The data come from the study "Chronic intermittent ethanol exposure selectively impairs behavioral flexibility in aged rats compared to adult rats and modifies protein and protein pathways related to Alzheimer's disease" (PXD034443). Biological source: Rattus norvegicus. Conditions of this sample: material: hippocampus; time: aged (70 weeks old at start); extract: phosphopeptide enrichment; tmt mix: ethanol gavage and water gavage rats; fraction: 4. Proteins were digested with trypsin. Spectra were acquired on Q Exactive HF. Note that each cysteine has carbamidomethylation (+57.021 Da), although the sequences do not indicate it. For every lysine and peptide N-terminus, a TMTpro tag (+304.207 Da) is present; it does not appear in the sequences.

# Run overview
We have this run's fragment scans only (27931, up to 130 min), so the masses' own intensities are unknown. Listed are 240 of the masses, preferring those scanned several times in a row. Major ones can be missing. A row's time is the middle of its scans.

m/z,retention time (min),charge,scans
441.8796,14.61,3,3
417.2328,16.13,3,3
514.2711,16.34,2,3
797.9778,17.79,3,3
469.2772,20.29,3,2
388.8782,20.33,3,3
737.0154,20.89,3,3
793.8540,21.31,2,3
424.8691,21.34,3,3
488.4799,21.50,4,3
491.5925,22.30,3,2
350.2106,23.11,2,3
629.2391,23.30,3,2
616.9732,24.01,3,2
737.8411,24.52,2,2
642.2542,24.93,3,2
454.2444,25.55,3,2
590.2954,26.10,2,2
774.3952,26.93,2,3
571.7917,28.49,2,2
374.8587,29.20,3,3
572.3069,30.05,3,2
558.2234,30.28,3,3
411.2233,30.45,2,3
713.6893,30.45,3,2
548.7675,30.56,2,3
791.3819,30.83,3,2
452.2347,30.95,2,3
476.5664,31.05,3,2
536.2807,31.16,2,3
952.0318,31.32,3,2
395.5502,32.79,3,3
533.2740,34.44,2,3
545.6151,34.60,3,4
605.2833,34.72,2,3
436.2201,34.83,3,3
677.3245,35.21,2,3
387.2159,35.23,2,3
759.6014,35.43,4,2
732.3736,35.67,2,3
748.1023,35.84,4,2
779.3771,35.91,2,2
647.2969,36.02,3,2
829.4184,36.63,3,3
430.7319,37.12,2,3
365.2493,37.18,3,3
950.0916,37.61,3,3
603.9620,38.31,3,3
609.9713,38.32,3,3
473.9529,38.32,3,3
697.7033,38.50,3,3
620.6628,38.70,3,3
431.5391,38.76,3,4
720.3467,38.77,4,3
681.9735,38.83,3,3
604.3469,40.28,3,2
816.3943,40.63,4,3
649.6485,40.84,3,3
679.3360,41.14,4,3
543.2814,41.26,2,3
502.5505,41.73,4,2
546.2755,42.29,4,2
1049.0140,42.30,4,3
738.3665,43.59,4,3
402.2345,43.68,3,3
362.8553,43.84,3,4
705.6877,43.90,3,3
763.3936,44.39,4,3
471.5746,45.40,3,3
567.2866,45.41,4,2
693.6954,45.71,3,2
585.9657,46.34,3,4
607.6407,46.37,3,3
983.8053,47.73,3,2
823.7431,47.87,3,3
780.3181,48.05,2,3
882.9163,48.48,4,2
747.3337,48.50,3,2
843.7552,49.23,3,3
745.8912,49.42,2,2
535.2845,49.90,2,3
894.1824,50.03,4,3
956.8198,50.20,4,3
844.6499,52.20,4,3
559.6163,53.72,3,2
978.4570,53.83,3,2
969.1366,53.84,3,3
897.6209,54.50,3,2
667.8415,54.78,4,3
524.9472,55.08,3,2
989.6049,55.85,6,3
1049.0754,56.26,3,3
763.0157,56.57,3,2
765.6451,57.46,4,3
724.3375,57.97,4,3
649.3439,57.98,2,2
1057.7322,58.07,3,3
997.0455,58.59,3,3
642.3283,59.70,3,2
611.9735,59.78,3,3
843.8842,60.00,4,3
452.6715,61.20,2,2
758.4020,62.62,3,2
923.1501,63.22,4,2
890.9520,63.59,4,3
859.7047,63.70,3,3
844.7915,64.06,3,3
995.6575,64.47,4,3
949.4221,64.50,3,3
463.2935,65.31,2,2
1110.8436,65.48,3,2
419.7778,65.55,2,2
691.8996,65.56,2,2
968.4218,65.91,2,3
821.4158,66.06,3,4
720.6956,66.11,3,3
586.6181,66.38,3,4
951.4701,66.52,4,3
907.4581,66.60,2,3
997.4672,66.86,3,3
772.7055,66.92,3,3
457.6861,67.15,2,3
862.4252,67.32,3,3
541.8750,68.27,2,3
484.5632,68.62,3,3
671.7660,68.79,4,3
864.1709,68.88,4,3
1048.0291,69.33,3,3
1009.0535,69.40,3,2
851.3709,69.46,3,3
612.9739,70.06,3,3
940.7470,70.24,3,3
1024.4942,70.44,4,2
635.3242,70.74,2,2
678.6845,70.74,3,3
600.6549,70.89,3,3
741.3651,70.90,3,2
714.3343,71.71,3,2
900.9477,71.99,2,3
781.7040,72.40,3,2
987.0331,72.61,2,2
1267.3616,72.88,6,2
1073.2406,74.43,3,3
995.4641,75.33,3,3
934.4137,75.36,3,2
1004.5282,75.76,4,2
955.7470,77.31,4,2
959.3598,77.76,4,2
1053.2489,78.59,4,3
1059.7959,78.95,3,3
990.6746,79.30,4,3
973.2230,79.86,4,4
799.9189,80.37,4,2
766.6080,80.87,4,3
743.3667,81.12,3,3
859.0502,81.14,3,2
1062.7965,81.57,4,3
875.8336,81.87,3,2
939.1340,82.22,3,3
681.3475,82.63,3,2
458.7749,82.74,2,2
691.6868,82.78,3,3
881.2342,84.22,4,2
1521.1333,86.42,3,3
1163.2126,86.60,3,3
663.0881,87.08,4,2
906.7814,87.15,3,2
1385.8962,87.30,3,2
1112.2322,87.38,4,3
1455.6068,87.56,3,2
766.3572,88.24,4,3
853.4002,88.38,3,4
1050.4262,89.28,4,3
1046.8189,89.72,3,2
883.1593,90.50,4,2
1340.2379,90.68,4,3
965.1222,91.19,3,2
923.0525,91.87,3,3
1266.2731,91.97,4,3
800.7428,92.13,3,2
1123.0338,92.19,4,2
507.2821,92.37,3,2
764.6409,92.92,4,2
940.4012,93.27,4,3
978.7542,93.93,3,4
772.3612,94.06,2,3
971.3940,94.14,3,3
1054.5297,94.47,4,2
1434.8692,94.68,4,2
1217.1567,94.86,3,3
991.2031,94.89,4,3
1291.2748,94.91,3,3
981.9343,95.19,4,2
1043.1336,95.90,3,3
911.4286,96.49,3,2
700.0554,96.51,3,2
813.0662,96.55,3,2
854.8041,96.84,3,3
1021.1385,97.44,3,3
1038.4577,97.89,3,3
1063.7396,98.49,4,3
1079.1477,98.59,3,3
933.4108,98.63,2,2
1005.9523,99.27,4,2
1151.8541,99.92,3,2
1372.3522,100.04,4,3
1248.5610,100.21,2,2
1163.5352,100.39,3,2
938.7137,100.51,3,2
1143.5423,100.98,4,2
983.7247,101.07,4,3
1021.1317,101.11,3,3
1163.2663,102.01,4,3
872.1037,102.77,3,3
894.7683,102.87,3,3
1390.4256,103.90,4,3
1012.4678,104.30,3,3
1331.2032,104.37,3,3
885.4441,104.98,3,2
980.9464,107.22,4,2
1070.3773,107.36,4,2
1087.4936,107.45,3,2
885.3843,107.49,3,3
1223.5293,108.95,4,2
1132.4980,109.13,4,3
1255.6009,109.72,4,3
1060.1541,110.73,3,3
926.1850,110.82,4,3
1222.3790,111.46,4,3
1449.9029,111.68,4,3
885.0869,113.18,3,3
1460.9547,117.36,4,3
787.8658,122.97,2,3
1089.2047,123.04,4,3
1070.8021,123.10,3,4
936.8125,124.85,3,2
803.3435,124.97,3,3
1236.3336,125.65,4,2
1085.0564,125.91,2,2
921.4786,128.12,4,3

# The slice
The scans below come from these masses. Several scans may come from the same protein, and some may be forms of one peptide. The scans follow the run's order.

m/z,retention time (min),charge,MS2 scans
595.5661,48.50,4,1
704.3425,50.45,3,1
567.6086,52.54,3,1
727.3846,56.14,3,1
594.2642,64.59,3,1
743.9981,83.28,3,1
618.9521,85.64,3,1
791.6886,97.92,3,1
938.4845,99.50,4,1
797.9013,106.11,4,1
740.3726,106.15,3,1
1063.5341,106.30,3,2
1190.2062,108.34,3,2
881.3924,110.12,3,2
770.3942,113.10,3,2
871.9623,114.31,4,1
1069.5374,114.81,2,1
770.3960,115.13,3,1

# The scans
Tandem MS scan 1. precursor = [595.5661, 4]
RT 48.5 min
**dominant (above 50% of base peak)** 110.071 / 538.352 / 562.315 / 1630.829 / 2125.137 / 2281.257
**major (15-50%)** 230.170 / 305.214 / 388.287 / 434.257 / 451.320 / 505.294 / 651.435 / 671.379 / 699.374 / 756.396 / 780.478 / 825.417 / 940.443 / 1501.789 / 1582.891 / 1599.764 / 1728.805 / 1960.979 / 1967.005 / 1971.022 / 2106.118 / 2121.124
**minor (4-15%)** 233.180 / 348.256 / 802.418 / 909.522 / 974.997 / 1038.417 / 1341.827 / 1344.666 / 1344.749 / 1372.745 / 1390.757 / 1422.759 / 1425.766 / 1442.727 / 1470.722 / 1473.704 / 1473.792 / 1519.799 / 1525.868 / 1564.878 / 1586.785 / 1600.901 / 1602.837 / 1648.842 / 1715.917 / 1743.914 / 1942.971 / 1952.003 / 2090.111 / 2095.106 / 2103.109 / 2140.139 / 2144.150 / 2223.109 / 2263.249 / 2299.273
Peptide matches:
1. EAGHGS(ph)DKEEISK, 99%
From: Plasma membrane calcium-transporting ATPase 4 (Atp2b4, Q64542)
Annotation: {"110.071": "immonium H", "305.214": "whole tag", "434.257": "b1+", "451.320": "y1+", "505.294": "b2+", "538.352": "y2+", "562.315": "b3+", "651.435": "y3+", "671.379": "a4+", "699.374": "b4+", "756.396": "b5+", "780.478": "y4+", "825.417": "b6-H3PO4+", "909.522": "y5+", "940.443": "b7-H3PO4+", "1038.417": "b7+", "1341.827": "y6+", "1372.745": "b8-H3PO4+", "1442.727": "a8+", "1470.722": "b8+", "1501.789": "b9-H3PO4+", "1525.868": "y8-H3PO4+", "1582.891": "y9-H3PO4+", "1599.764": "b9+", "1630.829": "b10-H3PO4+", "1728.805": "b10+", "1743.914": "b11-H3PO4+"}

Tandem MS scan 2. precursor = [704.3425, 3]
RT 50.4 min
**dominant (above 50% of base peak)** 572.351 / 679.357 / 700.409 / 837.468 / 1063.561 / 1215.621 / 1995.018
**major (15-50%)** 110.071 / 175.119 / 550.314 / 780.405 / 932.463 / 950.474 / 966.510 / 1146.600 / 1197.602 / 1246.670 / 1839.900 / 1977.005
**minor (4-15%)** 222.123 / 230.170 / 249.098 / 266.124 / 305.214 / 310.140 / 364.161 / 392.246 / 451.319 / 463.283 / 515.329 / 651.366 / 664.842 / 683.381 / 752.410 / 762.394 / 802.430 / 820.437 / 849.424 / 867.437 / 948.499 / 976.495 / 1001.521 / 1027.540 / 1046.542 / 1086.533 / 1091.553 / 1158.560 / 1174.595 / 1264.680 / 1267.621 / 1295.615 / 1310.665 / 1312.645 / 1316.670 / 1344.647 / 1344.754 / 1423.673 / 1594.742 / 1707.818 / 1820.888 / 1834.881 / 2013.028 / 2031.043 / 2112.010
Peptide matches:
1. SASETST(ph)PEHQGGGLLR, 98%
From: Fibronectin type III domain-containing protein 5 (Fndc5, Q8K3V5)
Annotation: {"110.071": "immonium H", "175.119": "y1+", "266.124": "internal HQ", "305.214": "whole tag", "364.161": "internal PEH", "392.246": "b1+", "463.283": "b2+", "515.329": "y5+", "550.314": "b3+", "572.351": "y6+", "651.366": "a4+", "679.357": "b4+", "683.381": "y7-NH3+", "700.409": "y7+", "752.410": "a5+", "762.394": "b5-H2O+", "780.405": "b5+", "820.437": "y8-NH3+", "837.468": "y8+", "849.424": "b6-H2O+", "867.437": "b6+", "948.499": "y9-H2O+", "950.474": "b7-H3PO4+", "966.510": "y9+", "1046.542": "y10-NH3+", "1063.561": "y10+", "1146.600": "y11-H3PO4+"}

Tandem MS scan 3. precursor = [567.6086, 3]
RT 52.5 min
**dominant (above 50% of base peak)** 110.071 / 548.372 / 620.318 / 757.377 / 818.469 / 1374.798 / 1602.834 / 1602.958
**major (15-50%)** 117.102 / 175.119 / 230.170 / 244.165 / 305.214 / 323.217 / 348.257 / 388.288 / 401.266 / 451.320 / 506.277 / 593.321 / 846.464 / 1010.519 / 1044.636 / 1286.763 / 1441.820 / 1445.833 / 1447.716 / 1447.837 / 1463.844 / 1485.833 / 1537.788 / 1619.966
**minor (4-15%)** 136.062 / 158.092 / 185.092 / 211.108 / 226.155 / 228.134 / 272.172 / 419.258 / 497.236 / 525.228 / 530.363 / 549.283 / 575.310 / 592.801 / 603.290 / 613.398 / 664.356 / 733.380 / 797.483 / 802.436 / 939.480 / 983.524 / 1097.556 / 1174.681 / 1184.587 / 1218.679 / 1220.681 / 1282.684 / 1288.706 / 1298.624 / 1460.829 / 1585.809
Peptide matches:
1. GGSSAS(ph)LHNSLMR, 99%
From: Sodium/potassium/calcium exchanger 2 (Slc24a2, O54701)
Annotation: {"110.071": "immonium H", "158.092": "y1-NH3+", "175.119": "y1+", "305.214": "whole tag", "419.258": "b2+", "506.277": "y4+", "549.283": "b9-H3PO4++", "575.310": "b4-H2O+", "592.801": "b10-H3PO4++", "593.321": "b4+", "603.290": "y5-NH3+", "620.318": "y5+", "664.356": "b5+", "733.380": "b6-H3PO4+", "757.377": "y6+", "846.464": "b7-H3PO4+", "939.480": "y8-H3PO4+", "983.524": "b8-H3PO4+", "1010.519": "y9-H3PO4+", "1097.556": "b9-H3PO4+", "1184.587": "b10-H3PO4+"}

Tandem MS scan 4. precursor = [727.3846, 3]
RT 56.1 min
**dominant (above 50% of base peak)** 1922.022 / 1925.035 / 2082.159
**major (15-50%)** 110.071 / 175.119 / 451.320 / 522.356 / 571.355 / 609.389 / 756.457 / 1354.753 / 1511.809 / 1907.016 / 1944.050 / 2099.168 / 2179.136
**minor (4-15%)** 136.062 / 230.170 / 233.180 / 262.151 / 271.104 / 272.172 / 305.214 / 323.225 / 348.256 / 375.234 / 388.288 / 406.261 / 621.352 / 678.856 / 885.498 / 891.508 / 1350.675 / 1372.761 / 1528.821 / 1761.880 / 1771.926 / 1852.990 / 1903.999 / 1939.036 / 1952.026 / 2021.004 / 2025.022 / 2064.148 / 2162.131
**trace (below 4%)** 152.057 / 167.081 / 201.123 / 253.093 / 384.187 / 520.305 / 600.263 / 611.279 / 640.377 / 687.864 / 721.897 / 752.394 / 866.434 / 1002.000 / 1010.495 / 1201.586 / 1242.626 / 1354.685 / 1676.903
Peptide matches:
1. TNTMNGSKS(ph)PVISR, 99%
From: ENAH, actin regulator (Enah, A0A8I6GMP8)
Annotation: {"175.119": "y1+", "262.151": "y2+", "305.214": "whole tag", "375.234": "y3+", "406.261": "b1+", "520.305": "b2+", "571.355": "y5+", "621.352": "b3+", "640.377": "y6-H3PO4+", "721.897": "b8++", "752.394": "b4+", "866.434": "b5+", "1010.495": "b7+", "1511.809": "b9-H3PO4+", "1676.903": "y13-H3PO4+"}

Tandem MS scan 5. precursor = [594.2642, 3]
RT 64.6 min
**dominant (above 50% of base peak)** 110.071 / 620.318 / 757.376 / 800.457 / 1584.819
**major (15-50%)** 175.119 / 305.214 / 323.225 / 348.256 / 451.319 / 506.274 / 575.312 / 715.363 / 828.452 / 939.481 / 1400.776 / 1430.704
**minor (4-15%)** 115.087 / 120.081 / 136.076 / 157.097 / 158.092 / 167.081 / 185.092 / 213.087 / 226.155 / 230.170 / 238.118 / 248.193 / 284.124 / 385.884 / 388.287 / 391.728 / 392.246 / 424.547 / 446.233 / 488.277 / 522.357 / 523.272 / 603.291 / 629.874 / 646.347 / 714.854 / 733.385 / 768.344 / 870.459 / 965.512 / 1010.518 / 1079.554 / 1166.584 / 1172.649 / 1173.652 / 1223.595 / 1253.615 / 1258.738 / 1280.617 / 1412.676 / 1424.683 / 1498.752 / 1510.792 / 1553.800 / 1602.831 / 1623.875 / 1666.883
Relative to scan 3, this peptide measures about 79.97 Da heavier. Recurring here: that scan's y1+, y4+, y5+ and y6+.
Peptide matches:
1. GGS(ph)SAS(ph)LHNSLMR, 60%
2. GGSS(ph)AS(ph)LHNSLMR, 35%
These differ only in where the modification sits.
From: Sodium/potassium/calcium exchanger 2 (Slc24a2, O54701)
Annotation (best match): {"110.071": "immonium H", "158.092": "y1-NH3+", "175.119": "y1+", "305.214": "whole tag", "488.277": "b3-H3PO4+", "506.274": "y4+", "575.312": "b4-H3PO4+", "603.291": "y5-NH3+", "620.318": "y5+", "646.347": "b5-H3PO4+", "757.376": "y6+", "870.459": "y7+", "939.481": "y8-H3PO4+", "1010.518": "y9-H3PO4+"}

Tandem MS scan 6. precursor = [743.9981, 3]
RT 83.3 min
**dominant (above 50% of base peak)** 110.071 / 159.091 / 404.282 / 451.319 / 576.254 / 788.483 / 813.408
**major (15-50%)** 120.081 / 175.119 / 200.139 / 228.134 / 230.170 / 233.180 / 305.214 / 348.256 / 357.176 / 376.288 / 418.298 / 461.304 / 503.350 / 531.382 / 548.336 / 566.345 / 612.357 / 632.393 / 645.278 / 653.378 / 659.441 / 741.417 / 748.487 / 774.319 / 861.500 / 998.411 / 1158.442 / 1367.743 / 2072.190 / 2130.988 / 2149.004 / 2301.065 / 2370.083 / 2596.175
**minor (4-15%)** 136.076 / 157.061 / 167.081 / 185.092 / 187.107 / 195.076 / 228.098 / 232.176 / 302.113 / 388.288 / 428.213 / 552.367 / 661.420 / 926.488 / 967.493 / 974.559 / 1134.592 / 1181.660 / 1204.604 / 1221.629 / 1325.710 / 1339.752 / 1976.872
Peptide matches:
1. LLQEWCSHES(ph)PSGCR, 99%
From: Sodium/potassium/calcium exchanger 2 (Slc24a2, O54701)
Annotation: {"110.071": "immonium H", "159.091": "immonium W", "175.119": "y1+", "305.214": "whole tag", "418.298": "b1+", "531.382": "b2+", "576.254": "y5+", "645.278": "y6-H3PO4+", "659.441": "b3+", "774.319": "y7-H3PO4+", "788.483": "b4+", "974.559": "b5+", "998.411": "y9-H3PO4+", "1134.592": "b6+", "1158.442": "y10-H3PO4+", "1204.604": "b7-NH3+", "1221.629": "b7+"}

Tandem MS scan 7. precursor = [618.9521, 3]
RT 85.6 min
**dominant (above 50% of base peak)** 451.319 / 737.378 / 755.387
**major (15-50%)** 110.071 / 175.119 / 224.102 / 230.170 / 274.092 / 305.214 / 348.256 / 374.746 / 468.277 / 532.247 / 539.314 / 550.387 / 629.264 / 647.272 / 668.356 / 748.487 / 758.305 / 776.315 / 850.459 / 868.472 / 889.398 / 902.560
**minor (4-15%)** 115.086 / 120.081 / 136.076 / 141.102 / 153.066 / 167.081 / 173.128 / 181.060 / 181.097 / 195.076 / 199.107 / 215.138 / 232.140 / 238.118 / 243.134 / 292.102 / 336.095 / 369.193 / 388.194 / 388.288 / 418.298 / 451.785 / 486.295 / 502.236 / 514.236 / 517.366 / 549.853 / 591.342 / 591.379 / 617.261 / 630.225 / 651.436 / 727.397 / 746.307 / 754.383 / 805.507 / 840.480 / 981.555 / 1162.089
Peptide matches:
1. YAESILEN(deam)GS(ph)SSGR, 90%
From: HECT domain E3 ubiquitin protein ligase 4 (Hectd4, A0A8I5ZZM0)
Annotation: {"136.076": "immonium Y", "175.119": "y1+", "215.138": "internal LE-CO", "232.140": "y2+", "238.118": "y5-H3PO4++", "243.134": "internal LE", "305.214": "whole tag", "388.194": "y4-H2O+", "468.277": "b1+", "532.247": "y6-H3PO4+", "539.314": "b2+", "630.225": "y6+", "647.272": "y7-H3PO4+", "668.356": "b3+", "727.397": "a4+", "737.378": "b4-H2O+", "755.387": "b4+", "776.315": "y8-H3PO4+", "840.480": "a5+", "850.459": "b5-H2O+", "868.472": "b5+", "889.398": "y9-H3PO4+", "981.555": "b6+"}

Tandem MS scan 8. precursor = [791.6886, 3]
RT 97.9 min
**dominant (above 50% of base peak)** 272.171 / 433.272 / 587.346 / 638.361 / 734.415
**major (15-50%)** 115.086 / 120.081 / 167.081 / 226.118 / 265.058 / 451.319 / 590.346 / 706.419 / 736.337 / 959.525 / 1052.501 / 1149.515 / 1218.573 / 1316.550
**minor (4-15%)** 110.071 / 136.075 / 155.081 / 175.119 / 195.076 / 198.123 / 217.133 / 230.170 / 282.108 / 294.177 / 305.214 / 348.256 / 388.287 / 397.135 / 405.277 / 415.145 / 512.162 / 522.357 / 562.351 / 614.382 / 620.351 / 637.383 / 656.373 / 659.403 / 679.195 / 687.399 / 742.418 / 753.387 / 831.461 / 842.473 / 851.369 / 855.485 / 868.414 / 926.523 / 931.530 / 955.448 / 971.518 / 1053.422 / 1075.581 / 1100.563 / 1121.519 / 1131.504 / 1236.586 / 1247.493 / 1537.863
Peptide matches:
1. QPGFPQPS(ph)PSDDPSLS(ph)PR, 90%
2. QPGFPQPS(ph)PSDDPS(ph)LSPR, 5%
These differ only in where the modification sits.
From: Protein phosphatase 1 regulatory subunit 14A (Ppp1r14a, Q99MC0)
Annotation (best match): {"120.081": "immonium F", "155.081": "internal PG", "175.119": "y1+", "198.123": "internal PQ-CO", "226.118": "internal PQ", "265.058": "internal PS(ph)", "272.171": "y2+", "305.214": "whole tag", "405.277": "a1+", "415.145": "internal PSDD", "433.272": "b1+", "587.346": "b3+", "638.361": "y6-H3PO4+", "679.195": "internal PS(ph)PSDD", "706.419": "a4+", "734.415": "b4+", "736.337": "y6+", "753.387": "y7-H3PO4+", "831.461": "b5+", "851.369": "y7+", "868.414": "y8-H3PO4+", "931.530": "a6+", "955.448": "y9-H3PO4+", "959.525": "b6+", "1052.501": "y10-H3PO4+", "1053.422": "y9+", "1316.550": "y12-H3PO4+"}

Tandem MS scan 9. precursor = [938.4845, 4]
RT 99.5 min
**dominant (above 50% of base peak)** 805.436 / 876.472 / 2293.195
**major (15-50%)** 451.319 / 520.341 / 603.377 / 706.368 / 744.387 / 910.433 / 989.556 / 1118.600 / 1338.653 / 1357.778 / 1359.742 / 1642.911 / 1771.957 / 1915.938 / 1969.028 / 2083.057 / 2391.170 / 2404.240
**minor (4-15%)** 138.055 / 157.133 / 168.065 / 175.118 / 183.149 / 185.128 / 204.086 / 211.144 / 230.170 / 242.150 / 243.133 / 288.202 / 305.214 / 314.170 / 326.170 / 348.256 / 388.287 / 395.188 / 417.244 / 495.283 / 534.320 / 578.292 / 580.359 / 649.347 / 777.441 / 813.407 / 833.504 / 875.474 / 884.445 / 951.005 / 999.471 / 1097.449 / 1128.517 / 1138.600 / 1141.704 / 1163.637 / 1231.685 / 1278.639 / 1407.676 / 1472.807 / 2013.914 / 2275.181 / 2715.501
Peptide matches:
1. TQDGVALEIQPLN(deam)S(ph)QEGLDSEEKEK, 50%
2. TQDGVALEIQPLNS(ph)QEGLDSEEKEK as its M+1 isotope, 25%
3. TQDGVALEIQPLNS(ph)Q(deam)EGLDSEEKEK, 15%
The 1 Da shift has two readings: isotope or deamidation.
From: Plasma membrane calcium-transporting ATPase 4 (Atp2b4, Q64542)
Annotation (best match): {"157.133": "internal AL-CO", "183.149": "internal PL-CO", "185.128": "internal AL", "211.144": "internal PL", "242.150": "internal IQ", "243.133": "internal LE", "305.214": "whole tag", "314.170": "internal ALE", "326.170": "internal PLN(deam)", "451.319": "y1+", "534.320": "b2+", "580.359": "y2+", "649.347": "b3+", "706.368": "b4+", "777.441": "a5+", "805.436": "b5+", "876.472": "b6+", "989.556": "b7+", "1118.600": "b8+", "1141.704": "y4+", "1231.685": "b9+", "1357.778": "y6+", "1359.742": "b10+", "1472.807": "y7+", "1642.911": "y9+", "1771.957": "y10+", "1969.028": "y12-H3PO4+"}

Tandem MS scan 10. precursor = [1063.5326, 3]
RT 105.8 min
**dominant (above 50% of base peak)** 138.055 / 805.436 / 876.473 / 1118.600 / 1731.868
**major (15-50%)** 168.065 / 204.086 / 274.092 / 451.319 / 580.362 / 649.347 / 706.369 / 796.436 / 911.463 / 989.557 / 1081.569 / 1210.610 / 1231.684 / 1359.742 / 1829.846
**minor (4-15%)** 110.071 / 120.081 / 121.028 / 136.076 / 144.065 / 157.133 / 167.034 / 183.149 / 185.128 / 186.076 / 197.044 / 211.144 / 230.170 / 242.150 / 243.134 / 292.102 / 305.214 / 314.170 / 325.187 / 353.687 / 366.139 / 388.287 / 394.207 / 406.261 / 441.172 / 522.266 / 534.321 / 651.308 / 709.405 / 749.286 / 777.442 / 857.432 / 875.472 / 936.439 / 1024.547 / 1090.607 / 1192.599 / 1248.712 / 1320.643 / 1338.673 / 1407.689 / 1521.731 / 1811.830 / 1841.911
Peptide matches:
1. TQDGVALEIQPLNS(ph)QEGLDSEEK, 99%
From: Plasma membrane calcium-transporting ATPase 4 (Atp2b4, Q64542)
Annotation: {"157.133": "internal AL-CO", "183.149": "internal PL-CO", "185.128": "internal AL", "211.144": "internal PL", "242.150": "internal IQ", "243.134": "internal LE", "305.214": "whole tag", "314.170": "internal ALE", "325.187": "internal PLN", "406.261": "b1+", "451.319": "y1+", "534.321": "b2+", "580.362": "y2+", "649.347": "b3+", "706.369": "b4+", "709.405": "y3+", "749.286": "internal PLNS(ph)QE", "777.442": "a5+", "796.436": "y4+", "805.436": "b5+", "876.473": "b6+", "911.463": "y5+", "989.557": "b7+", "1024.547": "y6+", "1081.569": "y7+", "1090.607": "a8+", "1118.600": "b8+", "1210.610": "y8+", "1231.684": "b9+", "1338.673": "y9+", "1359.742": "b10+", "1407.689": "y10-H3PO4+", "1521.731": "y11-H3PO4+", "1731.868": "y13-H3PO4+", "1811.830": "y13-H2O+", "1829.846": "y13+"}

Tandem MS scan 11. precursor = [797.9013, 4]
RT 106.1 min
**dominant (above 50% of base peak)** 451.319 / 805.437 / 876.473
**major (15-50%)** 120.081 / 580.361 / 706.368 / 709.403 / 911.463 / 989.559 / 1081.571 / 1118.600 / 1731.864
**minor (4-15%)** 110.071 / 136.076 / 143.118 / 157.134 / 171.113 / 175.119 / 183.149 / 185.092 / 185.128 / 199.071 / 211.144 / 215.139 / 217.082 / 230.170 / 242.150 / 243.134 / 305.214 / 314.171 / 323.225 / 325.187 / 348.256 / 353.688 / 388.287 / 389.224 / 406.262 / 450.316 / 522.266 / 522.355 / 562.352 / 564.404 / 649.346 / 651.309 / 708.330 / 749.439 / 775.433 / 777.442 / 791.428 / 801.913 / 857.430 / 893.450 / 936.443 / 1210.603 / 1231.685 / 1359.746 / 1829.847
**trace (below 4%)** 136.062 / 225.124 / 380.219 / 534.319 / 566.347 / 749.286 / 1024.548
The same neutral mass as scan 10, at another charge and at about the same time. Shared peaks include scan 10's y1+, y2+, y3+, y5+, y6+, y7+, y8+ and y13+.
Peptide matches:
1. TQDGVALEIQPLNS(ph)QEGLDSEEK, 99%
From: Plasma membrane calcium-transporting ATPase 4 (Atp2b4, Q64542)
Annotation: {"143.118": "internal VA-CO", "157.134": "internal AL-CO", "171.113": "internal VA", "183.149": "internal PL-CO", "185.128": "internal AL", "199.071": "internal SE-H2O", "211.144": "internal PL", "215.139": "internal LE-CO", "217.082": "internal SE", "225.124": "internal LE-H2O", "242.150": "internal IQ", "243.134": "internal LE", "305.214": "whole tag", "314.171": "internal ALE", "325.187": "internal PLN", "406.262": "b1+", "451.319": "y1+", "534.319": "b2+", "562.352": "y2-H2O+", "580.361": "y2+", "649.346": "b3+", "706.368": "b4+", "709.403": "y3+", "749.286": "internal PLNS(ph)QE", "777.442": "a5+", "805.437": "b5+", "876.473": "b6+", "893.450": "y5-H2O+", "911.463": "y5+", "989.559": "b7+", "1024.548": "y6+", "1081.571": "y7+", "1118.600": "b8+", "1210.603": "y8+", "1231.685": "b9+", "1359.746": "b10+", "1731.864": "y13-H3PO4+", "1829.847": "y13+"}

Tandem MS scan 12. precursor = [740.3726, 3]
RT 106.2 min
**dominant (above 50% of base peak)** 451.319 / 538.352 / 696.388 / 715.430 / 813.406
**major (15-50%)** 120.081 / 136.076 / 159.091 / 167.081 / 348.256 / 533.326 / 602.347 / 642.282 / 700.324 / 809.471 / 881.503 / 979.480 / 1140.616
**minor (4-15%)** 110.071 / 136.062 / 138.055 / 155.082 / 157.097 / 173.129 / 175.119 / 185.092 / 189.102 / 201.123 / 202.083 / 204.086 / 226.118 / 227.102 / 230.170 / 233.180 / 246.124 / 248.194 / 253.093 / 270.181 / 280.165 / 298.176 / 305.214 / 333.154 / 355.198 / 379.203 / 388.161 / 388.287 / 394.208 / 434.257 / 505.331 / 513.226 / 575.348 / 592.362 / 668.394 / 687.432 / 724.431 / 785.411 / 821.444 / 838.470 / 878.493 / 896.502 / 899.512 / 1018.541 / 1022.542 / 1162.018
Peptide matches:
1. EVYLSGS(ph)FNNWSK, 98%
From: 5'-AMP-activated protein kinase subunit beta-1 (Prkab1, P80386)
Annotation: {"120.081": "immonium F", "136.076": "immonium Y", "159.091": "immonium W", "305.214": "whole tag", "388.161": "internal NWS", "434.257": "b1+", "451.319": "y1+", "505.331": "a2+", "533.326": "b2+", "538.352": "y2+", "668.394": "a3+", "696.388": "b3+", "724.431": "y3+", "809.471": "b4+", "821.444": "y4-NH3+", "838.470": "y4+", "878.493": "b5-H2O+", "896.502": "b5+", "1022.542": "b7-H3PO4+"}

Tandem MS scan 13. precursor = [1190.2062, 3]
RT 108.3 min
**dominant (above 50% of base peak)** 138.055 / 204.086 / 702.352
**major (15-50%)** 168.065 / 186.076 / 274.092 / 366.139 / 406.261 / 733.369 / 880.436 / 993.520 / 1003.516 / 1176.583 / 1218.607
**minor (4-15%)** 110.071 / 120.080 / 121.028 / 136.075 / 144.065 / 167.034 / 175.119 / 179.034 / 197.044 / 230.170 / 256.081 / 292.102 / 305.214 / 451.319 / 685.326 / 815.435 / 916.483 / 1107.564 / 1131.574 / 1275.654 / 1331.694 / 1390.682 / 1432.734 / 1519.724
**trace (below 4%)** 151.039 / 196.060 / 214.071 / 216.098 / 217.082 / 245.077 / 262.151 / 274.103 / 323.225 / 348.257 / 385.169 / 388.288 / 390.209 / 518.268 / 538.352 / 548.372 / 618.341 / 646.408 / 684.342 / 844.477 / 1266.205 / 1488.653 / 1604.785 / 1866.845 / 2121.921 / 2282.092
Peptide matches:
1. TPDDFLNS(ph)VDEMDTGDTISQSTLPSQQSR, 99%
From: Transcriptional coactivator YAP1 (Yap1, Q2EJA0)
Annotation: {"120.080": "immonium F", "175.119": "y1+", "216.098": "internal SQ", "217.082": "internal DT", "245.077": "internal DE", "262.151": "y2+", "274.103": "internal DTG", "305.214": "whole tag", "390.209": "y3+", "406.261": "b1+", "518.268": "y4+", "618.341": "b3+", "684.342": "y6-H2O+", "685.326": "y6-NH3+", "702.352": "y6+", "733.369": "b4+", "815.435": "y7+", "880.436": "b5+", "916.483": "y8+", "993.520": "b6+", "1003.516": "y9+", "1107.564": "b7+", "1131.574": "y10+", "1176.583": "b8-H3PO4+", "1218.607": "y11+", "1275.654": "b9-H3PO4+", "1331.694": "y12+", "1390.682": "b10-H3PO4+", "1432.734": "y13+", "1488.653": "b10+", "1519.724": "b11-H3PO4+", "1604.785": "y15+", "1866.845": "b14-H3PO4+"}

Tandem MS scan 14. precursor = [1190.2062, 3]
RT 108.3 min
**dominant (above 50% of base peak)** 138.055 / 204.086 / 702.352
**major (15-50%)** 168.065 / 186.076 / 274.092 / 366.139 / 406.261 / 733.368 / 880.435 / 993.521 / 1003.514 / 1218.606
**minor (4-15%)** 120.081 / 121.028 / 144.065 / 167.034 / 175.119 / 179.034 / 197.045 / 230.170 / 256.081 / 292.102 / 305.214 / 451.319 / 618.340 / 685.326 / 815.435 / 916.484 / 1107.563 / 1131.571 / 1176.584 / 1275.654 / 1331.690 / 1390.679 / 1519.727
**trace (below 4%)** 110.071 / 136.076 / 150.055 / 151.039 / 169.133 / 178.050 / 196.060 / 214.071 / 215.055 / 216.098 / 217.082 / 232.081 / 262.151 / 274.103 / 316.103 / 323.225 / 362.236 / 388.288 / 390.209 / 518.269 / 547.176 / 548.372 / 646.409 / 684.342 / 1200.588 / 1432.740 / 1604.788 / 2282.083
The same precursor as scan 13 and at about the same time. Recurring here: that scan's y7+, y8+, y9+, y10+, y11+, y12+, y13+ and y15+.
Peptide matches:
1. TPDDFLNS(ph)VDEMDTGDTISQSTLPSQQSR, 99%
From: Transcriptional coactivator YAP1 (Yap1, Q2EJA0)
Annotation: {"120.081": "immonium F", "175.119": "y1+", "216.098": "internal SQ", "217.082": "internal DT", "262.151": "y2+", "274.103": "internal DTG", "305.214": "whole tag", "390.209": "y3+", "406.261": "b1+", "518.269": "y4+", "618.340": "b3+", "684.342": "y6-H2O+", "685.326": "y6-NH3+", "702.352": "y6+", "733.368": "b4+", "815.435": "y7+", "880.435": "b5+", "916.484": "y8+", "993.521": "b6+", "1003.514": "y9+", "1107.563": "b7+", "1131.571": "y10+", "1176.584": "b8-H3PO4+", "1200.588": "y11-H2O+", "1218.606": "y11+", "1275.654": "b9-H3PO4+", "1331.690": "y12+", "1390.679": "b10-H3PO4+", "1432.740": "y13+", "1519.727": "b11-H3PO4+", "1604.788": "y15+"}

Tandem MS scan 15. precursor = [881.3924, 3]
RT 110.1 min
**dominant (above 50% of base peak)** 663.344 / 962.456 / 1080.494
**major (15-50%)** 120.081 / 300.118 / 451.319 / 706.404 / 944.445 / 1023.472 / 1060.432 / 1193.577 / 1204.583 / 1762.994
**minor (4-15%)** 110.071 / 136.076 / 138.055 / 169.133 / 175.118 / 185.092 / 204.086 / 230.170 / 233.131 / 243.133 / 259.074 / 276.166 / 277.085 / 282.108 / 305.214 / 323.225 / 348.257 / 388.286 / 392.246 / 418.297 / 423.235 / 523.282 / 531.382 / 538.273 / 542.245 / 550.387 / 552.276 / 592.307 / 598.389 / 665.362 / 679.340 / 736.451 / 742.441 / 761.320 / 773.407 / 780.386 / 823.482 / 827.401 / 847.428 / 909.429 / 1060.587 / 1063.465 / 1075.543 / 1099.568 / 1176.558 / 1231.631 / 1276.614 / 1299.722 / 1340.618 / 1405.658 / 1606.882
Peptide matches:
1. SMS(ph)APSDLEM(ox)IGNEDLEFTR, 98%
From: HECT domain E3 ubiquitin protein ligase 4 (Hectd4, A0A8I5ZZM0)
Annotation: {"120.081": "immonium F", "175.118": "y1+", "185.092": "internal PS", "243.133": "internal LE", "259.074": "internal EM(ox)-H2O", "276.166": "y2+", "277.085": "internal EM(ox)", "282.108": "internal PSD-H2O", "300.118": "internal PSD", "305.214": "whole tag", "392.246": "b1+", "423.235": "y3+", "523.282": "b2+", "542.245": "internal PSDLE", "552.276": "y4+", "592.307": "b3-H3PO4+", "663.344": "b4-H3PO4+", "665.362": "y5+", "761.320": "b4+", "780.386": "y6+", "847.428": "b6-H3PO4+", "909.429": "y7+", "962.456": "b7-H3PO4+", "1023.472": "y8+", "1060.432": "b7+", "1063.465": "y9-NH3+", "1075.543": "b8-H3PO4+", "1080.494": "y9+", "1176.558": "y10-NH3+", "1193.577": "y10+", "1204.583": "b9-H3PO4+", "1276.614": "y11-CH4SO+", "1340.618": "y11+", "1405.658": "y12-CH4SO+"}

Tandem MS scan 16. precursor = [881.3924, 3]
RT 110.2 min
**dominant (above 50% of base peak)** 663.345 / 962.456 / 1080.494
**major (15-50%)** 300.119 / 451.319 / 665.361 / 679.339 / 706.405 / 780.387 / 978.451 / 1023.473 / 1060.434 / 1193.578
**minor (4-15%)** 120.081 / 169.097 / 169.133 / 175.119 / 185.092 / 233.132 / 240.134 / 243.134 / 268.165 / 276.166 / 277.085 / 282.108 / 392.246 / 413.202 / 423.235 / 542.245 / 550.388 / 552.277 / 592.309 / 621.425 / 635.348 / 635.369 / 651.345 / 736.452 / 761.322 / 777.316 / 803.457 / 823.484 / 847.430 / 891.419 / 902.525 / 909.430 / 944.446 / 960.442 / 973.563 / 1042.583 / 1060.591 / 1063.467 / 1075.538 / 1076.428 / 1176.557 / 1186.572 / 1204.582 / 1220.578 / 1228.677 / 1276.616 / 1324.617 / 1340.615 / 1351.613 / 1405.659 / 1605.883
Same precursor as scan 15 and at about the same time. The peaks in common include scan 15's y4+, y5+, y6+, y7+, y8+, y9+, y10+ and y11+.
Peptide matches:
1. SMS(ph)APSDLEM(ox)IGNEDLEFTR, 98%
From: HECT domain E3 ubiquitin protein ligase 4 (Hectd4, A0A8I5ZZM0)
Annotation: {"120.081": "immonium F", "169.097": "internal AP", "175.119": "y1+", "185.092": "internal PS", "243.134": "internal LE", "276.166": "y2+", "277.085": "internal EM(ox)", "282.108": "internal PSD-H2O", "300.119": "internal PSD", "392.246": "b1+", "413.202": "internal PSDL", "423.235": "y3+", "542.245": "internal PSDLE", "552.277": "y4+", "592.309": "b3-H3PO4+", "663.345": "b4-H3PO4+", "665.361": "y5+", "761.322": "b4+", "780.387": "y6+", "847.430": "b6-H3PO4+", "891.419": "y7-H2O+", "909.430": "y7+", "962.456": "b7-H3PO4+", "1023.473": "y8+", "1060.434": "b7+", "1063.467": "y9-NH3+", "1075.538": "b8-H3PO4+", "1080.494": "y9+", "1176.557": "y10-NH3+", "1193.578": "y10+", "1204.582": "b9-H3PO4+", "1276.616": "y11-CH4SO+", "1340.615": "y11+", "1351.613": "b10-H3PO4+", "1405.659": "y12-CH4SO+"}

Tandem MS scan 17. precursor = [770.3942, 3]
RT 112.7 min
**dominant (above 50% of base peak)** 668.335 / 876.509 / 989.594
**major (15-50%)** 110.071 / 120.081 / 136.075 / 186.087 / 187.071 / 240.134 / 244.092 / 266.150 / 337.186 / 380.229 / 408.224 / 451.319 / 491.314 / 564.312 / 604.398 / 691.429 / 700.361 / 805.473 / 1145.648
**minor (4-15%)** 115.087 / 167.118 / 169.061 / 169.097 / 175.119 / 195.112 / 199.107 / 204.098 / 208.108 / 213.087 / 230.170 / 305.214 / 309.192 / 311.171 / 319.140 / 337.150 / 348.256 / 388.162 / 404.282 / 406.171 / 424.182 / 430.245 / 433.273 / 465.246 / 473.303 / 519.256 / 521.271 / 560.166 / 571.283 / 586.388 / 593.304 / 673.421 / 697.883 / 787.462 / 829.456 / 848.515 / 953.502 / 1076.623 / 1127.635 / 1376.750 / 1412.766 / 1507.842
Peptide matches:
1. VSLSNALSS(ph)PTSLPPAAAGQG, 90%
2. VSLSNALSSPTS(ph)LPPAAAGQG, 5%
These differ only in where the modification sits.
From: Isoform WA of Plasma membrane calcium-transporting ATPase 2 (Atp2b2, P11506-2) (or a close relative)
Annotation (best match): {"167.118": "internal PP-CO", "169.097": "internal PA", "186.087": "y2-H2O+", "187.071": "y2-NH3+", "195.112": "internal PP", "199.107": "internal PT", "204.098": "y2+", "240.134": "internal PAA", "244.092": "y3-NH3+", "266.150": "internal PPA", "305.214": "whole tag", "311.171": "internal PAAA", "337.186": "internal PPAA", "404.282": "b1+", "408.224": "internal PPAAA", "465.246": "internal PPAAAG", "473.303": "b2-H2O+", "491.314": "b2+", "571.283": "y7+", "586.388": "b3-H2O+", "604.398": "b3+", "668.335": "y8+", "673.421": "b4-H2O+", "691.429": "b4+", "787.462": "b5-H2O+", "805.473": "b5+", "848.515": "a6+", "876.509": "b6+", "989.594": "b7+", "1076.623": "b8+", "1145.648": "b9-H3PO4+"}

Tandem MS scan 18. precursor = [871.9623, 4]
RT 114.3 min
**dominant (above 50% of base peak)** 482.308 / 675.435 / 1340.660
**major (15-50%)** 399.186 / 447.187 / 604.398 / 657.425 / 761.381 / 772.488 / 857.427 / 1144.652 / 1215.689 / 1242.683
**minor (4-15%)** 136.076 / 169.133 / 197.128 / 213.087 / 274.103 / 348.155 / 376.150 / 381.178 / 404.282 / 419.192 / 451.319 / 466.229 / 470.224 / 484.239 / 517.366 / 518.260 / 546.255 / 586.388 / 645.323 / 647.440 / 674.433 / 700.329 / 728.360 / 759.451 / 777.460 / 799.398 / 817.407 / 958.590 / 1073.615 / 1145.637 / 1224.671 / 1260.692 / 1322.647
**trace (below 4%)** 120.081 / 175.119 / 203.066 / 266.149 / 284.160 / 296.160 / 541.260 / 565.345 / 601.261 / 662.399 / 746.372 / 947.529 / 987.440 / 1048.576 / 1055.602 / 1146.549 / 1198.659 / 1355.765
Peptide matches:
1. VISAPVSDAAPDYAVVTALPPTSTPPT(ph)PPLR, 90%
2. VISAPVSDAAPDYAVVTALPPTST(ph)PPTPPLR, 5%
These differ only in where the modification sits.
From: ENAH, actin regulator (Enah, A0A8I6GMP8)
Annotation (best match): {"136.076": "immonium Y", "169.133": "internal PV-CO", "175.119": "y1+", "197.128": "internal PV", "203.066": "internal SD", "213.087": "internal PD", "266.149": "internal PVS-H2O", "274.103": "internal SDA", "284.160": "internal PVS", "296.160": "internal PPT", "376.150": "internal PDY", "399.186": "internal PVSD", "404.282": "b1+", "447.187": "internal APDY", "470.224": "internal PVSDA", "482.308": "y4+", "484.239": "internal PPTST", "517.366": "b2+", "541.260": "internal PVSDAA", "546.255": "internal PDYAV", "565.345": "y5-H3PO4+", "586.388": "b3-H2O+", "604.398": "b3+", "645.323": "internal PDYAVV", "647.440": "a4+", "657.425": "b4-H2O+", "662.399": "y6-H3PO4+", "675.435": "b4+", "759.451": "y7-H3PO4+", "772.488": "b5+", "857.427": "y7+", "947.529": "y9-H3PO4+", "958.590": "b7+", "1048.576": "y10-H3PO4+", "1055.602": "b8-H2O+", "1073.615": "b8+", "1144.652": "b9+", "1145.637": "y11-H3PO4+", "1146.549": "y10+", "1215.689": "b10+", "1242.683": "y12-H3PO4+", "1322.647": "y12-H2O+", "1340.660": "y12+", "1355.765": "y13-H3PO4+"}

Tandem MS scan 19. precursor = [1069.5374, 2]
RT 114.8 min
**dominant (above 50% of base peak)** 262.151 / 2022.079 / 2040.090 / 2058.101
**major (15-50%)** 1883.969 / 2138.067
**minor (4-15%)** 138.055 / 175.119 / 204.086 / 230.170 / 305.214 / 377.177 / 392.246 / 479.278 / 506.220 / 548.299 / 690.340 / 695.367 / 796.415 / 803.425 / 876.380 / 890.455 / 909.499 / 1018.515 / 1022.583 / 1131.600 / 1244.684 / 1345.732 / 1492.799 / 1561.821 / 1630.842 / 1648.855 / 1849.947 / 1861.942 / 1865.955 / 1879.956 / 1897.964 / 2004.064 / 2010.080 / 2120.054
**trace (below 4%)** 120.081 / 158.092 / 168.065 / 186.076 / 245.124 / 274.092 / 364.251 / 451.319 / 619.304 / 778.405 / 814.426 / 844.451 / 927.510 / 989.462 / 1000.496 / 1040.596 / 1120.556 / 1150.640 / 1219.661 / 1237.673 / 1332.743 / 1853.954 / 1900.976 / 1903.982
Peptide matches:
1. SSS(ph)FTLLQSLAIEDSR, 99%
From: HECT domain E3 ubiquitin protein ligase 4 (Hectd4, A0A8I5ZZM0)
Annotation: {"120.081": "immonium F", "158.092": "y1-NH3+", "175.119": "y1+", "245.124": "y2-NH3+", "262.151": "y2+", "305.214": "whole tag", "364.251": "a1+", "377.177": "y3+", "392.246": "b1+", "479.278": "b2+", "506.220": "y4+", "548.299": "b3-H3PO4+", "619.304": "y5+", "690.340": "y6+", "695.367": "b4-H3PO4+", "796.415": "b5-H3PO4+", "803.425": "y7+", "876.380": "b5-H2O+", "890.455": "y8+", "909.499": "b6-H3PO4+", "989.462": "b6-H2O+", "1000.496": "y9-H2O+", "1018.515": "y9+", "1022.583": "b7-H3PO4+", "1120.556": "b7+", "1131.600": "y10+", "1150.640": "b8-H3PO4+", "1237.673": "b9-H3PO4+", "1244.684": "y11+", "1345.732": "y12+", "1492.799": "y13+", "1561.821": "y14-H3PO4+", "1648.855": "y15-H3PO4+", "2138.067": "prec+"}

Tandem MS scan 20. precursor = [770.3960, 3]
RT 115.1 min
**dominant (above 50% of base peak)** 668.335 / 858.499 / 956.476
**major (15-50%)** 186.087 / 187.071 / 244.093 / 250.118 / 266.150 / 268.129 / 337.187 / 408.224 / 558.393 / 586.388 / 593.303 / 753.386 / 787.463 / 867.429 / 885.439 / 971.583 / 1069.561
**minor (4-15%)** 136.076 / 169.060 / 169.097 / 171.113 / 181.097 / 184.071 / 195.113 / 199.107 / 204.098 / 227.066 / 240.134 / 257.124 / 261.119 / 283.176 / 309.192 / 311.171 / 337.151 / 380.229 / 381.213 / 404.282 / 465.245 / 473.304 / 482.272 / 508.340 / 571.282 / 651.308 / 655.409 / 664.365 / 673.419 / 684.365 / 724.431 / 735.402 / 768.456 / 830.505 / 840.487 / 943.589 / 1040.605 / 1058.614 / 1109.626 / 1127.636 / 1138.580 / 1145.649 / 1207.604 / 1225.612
The same precursor as scan 17, but 2 min later. A modification may sit on another residue here, which would move the fragments between the two sites. Shared peaks include that scan's b1+, y2+ and y8+.
Peptide matches:
1. VS(ph)LSNALSSPTSLPPAAAGQG, 99%
From: Isoform WA of Plasma membrane calcium-transporting ATPase 2 (Atp2b2, P11506-2) (or a close relative)
Annotation: {"169.097": "internal PA", "171.113": "internal PT-CO", "181.097": "internal PT-H2O", "186.087": "y2-H2O+", "187.071": "y2-NH3+", "195.113": "internal PP", "199.107": "internal PT", "204.098": "y2+", "240.134": "internal PAA", "244.093": "y3-NH3+", "257.124": "internal AGQ", "261.119": "y3+", "266.150": "internal PPA", "311.171": "internal PAAA", "337.187": "internal PPAA", "404.282": "b1+", "408.224": "internal PPAAA", "465.245": "internal PPAAAG", "473.304": "b2-H3PO4+", "571.282": "b2+", "586.388": "b3-H3PO4+", "651.308": "y8-NH3+", "668.335": "y8+", "673.419": "b4-H3PO4+", "684.365": "b3+", "753.386": "b4-H2O+", "787.463": "b5-H3PO4+", "858.499": "b6-H3PO4+", "867.429": "b5-H2O+", "885.439": "b5+", "956.476": "b6+", "971.583": "b7-H3PO4+", "1058.614": "b8-H3PO4+", "1069.561": "b7+", "1138.580": "b8-H2O+", "1145.649": "b9-H3PO4+", "1225.612": "b9-H2O+"}

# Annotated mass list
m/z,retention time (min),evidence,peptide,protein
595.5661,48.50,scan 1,EAGHGS(ph)DKEEISK,Atp2b4
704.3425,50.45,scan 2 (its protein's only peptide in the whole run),SASETST(ph)PEHQGGGLLR,Fndc5 (rests on one peptide)
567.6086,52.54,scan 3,GGSSAS(ph)LHNSLMR,Slc24a2
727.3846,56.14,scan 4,TNTMNGSKS(ph)PVISR,Enah
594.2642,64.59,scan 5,GGS(ph)SAS(ph)LHNSLMR (site uncertain),Slc24a2
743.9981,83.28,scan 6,LLQEWCSHES(ph)PSGCR,Slc24a2
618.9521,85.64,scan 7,YAESILEN(deam)GS(ph)SSGR,Hectd4
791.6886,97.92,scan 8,QPGFPQPS(ph)PSDDPSLS(ph)PR (site uncertain),Ppp1r14a
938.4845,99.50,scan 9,TQDGVALEIQPLN(deam)S(ph)QEGLDSEEKEK (uncertain),Atp2b4
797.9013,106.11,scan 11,TQDGVALEIQPLNS(ph)QEGLDSEEK,Atp2b4
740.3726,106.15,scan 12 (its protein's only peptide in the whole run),EVYLSGS(ph)FNNWSK,Prkab1 (rests on one peptide)
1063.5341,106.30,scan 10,TQDGVALEIQPLNS(ph)QEGLDSEEK,Atp2b4
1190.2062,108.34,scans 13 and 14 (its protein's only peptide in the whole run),TPDDFLNS(ph)VDEMDTGDTISQSTLPSQQSR,Yap1 (rests on one peptide)
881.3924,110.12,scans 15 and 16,SMS(ph)APSDLEM(ox)IGNEDLEFTR,Hectd4
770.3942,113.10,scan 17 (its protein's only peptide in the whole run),VSLSNALSS(ph)PTSLPPAAAGQG (site uncertain),Atp2b2 (or a close relative) (rests on one peptide)
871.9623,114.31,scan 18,VISAPVSDAAPDYAVVTALPPTSTPPT(ph)PPLR (site uncertain),Enah
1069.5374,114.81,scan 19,SSS(ph)FTLLQSLAIEDSR,Hectd4
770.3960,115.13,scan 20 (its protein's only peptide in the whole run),VS(ph)LSNALSSPTSLPPAAAGQG,Atp2b2 (or a close relative) (rests on one peptide)

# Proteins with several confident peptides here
- Scans 1, 9, 10 and 11: 3 peptides of Plasma membrane calcium-transporting ATPase 4 (Atp2b4, Q64542). These scans cover residues 315-339 and 1059-1071 of its 1203 residues.
- Scans 3, 5 and 6: 2 peptides of Sodium/potassium/calcium exchanger 2 (Slc24a2, O54701). These scans cover residues 11-25 and 332-344 of its 670 residues.
- Scans 4 and 18: 2 peptides of ENAH, actin regulator (Enah, A0A8I6GMP8). These scans cover residues 295-325 and 737-750 of its 807 residues.
- Scans 7, 15, 16 and 19: 3 peptides of HECT domain E3 ubiquitin protein ligase 4 (Hectd4, A0A8I5ZZM0). These scans cover residues 1611-1630, 1648-1663 and 2216-2229 of its 4506 residues.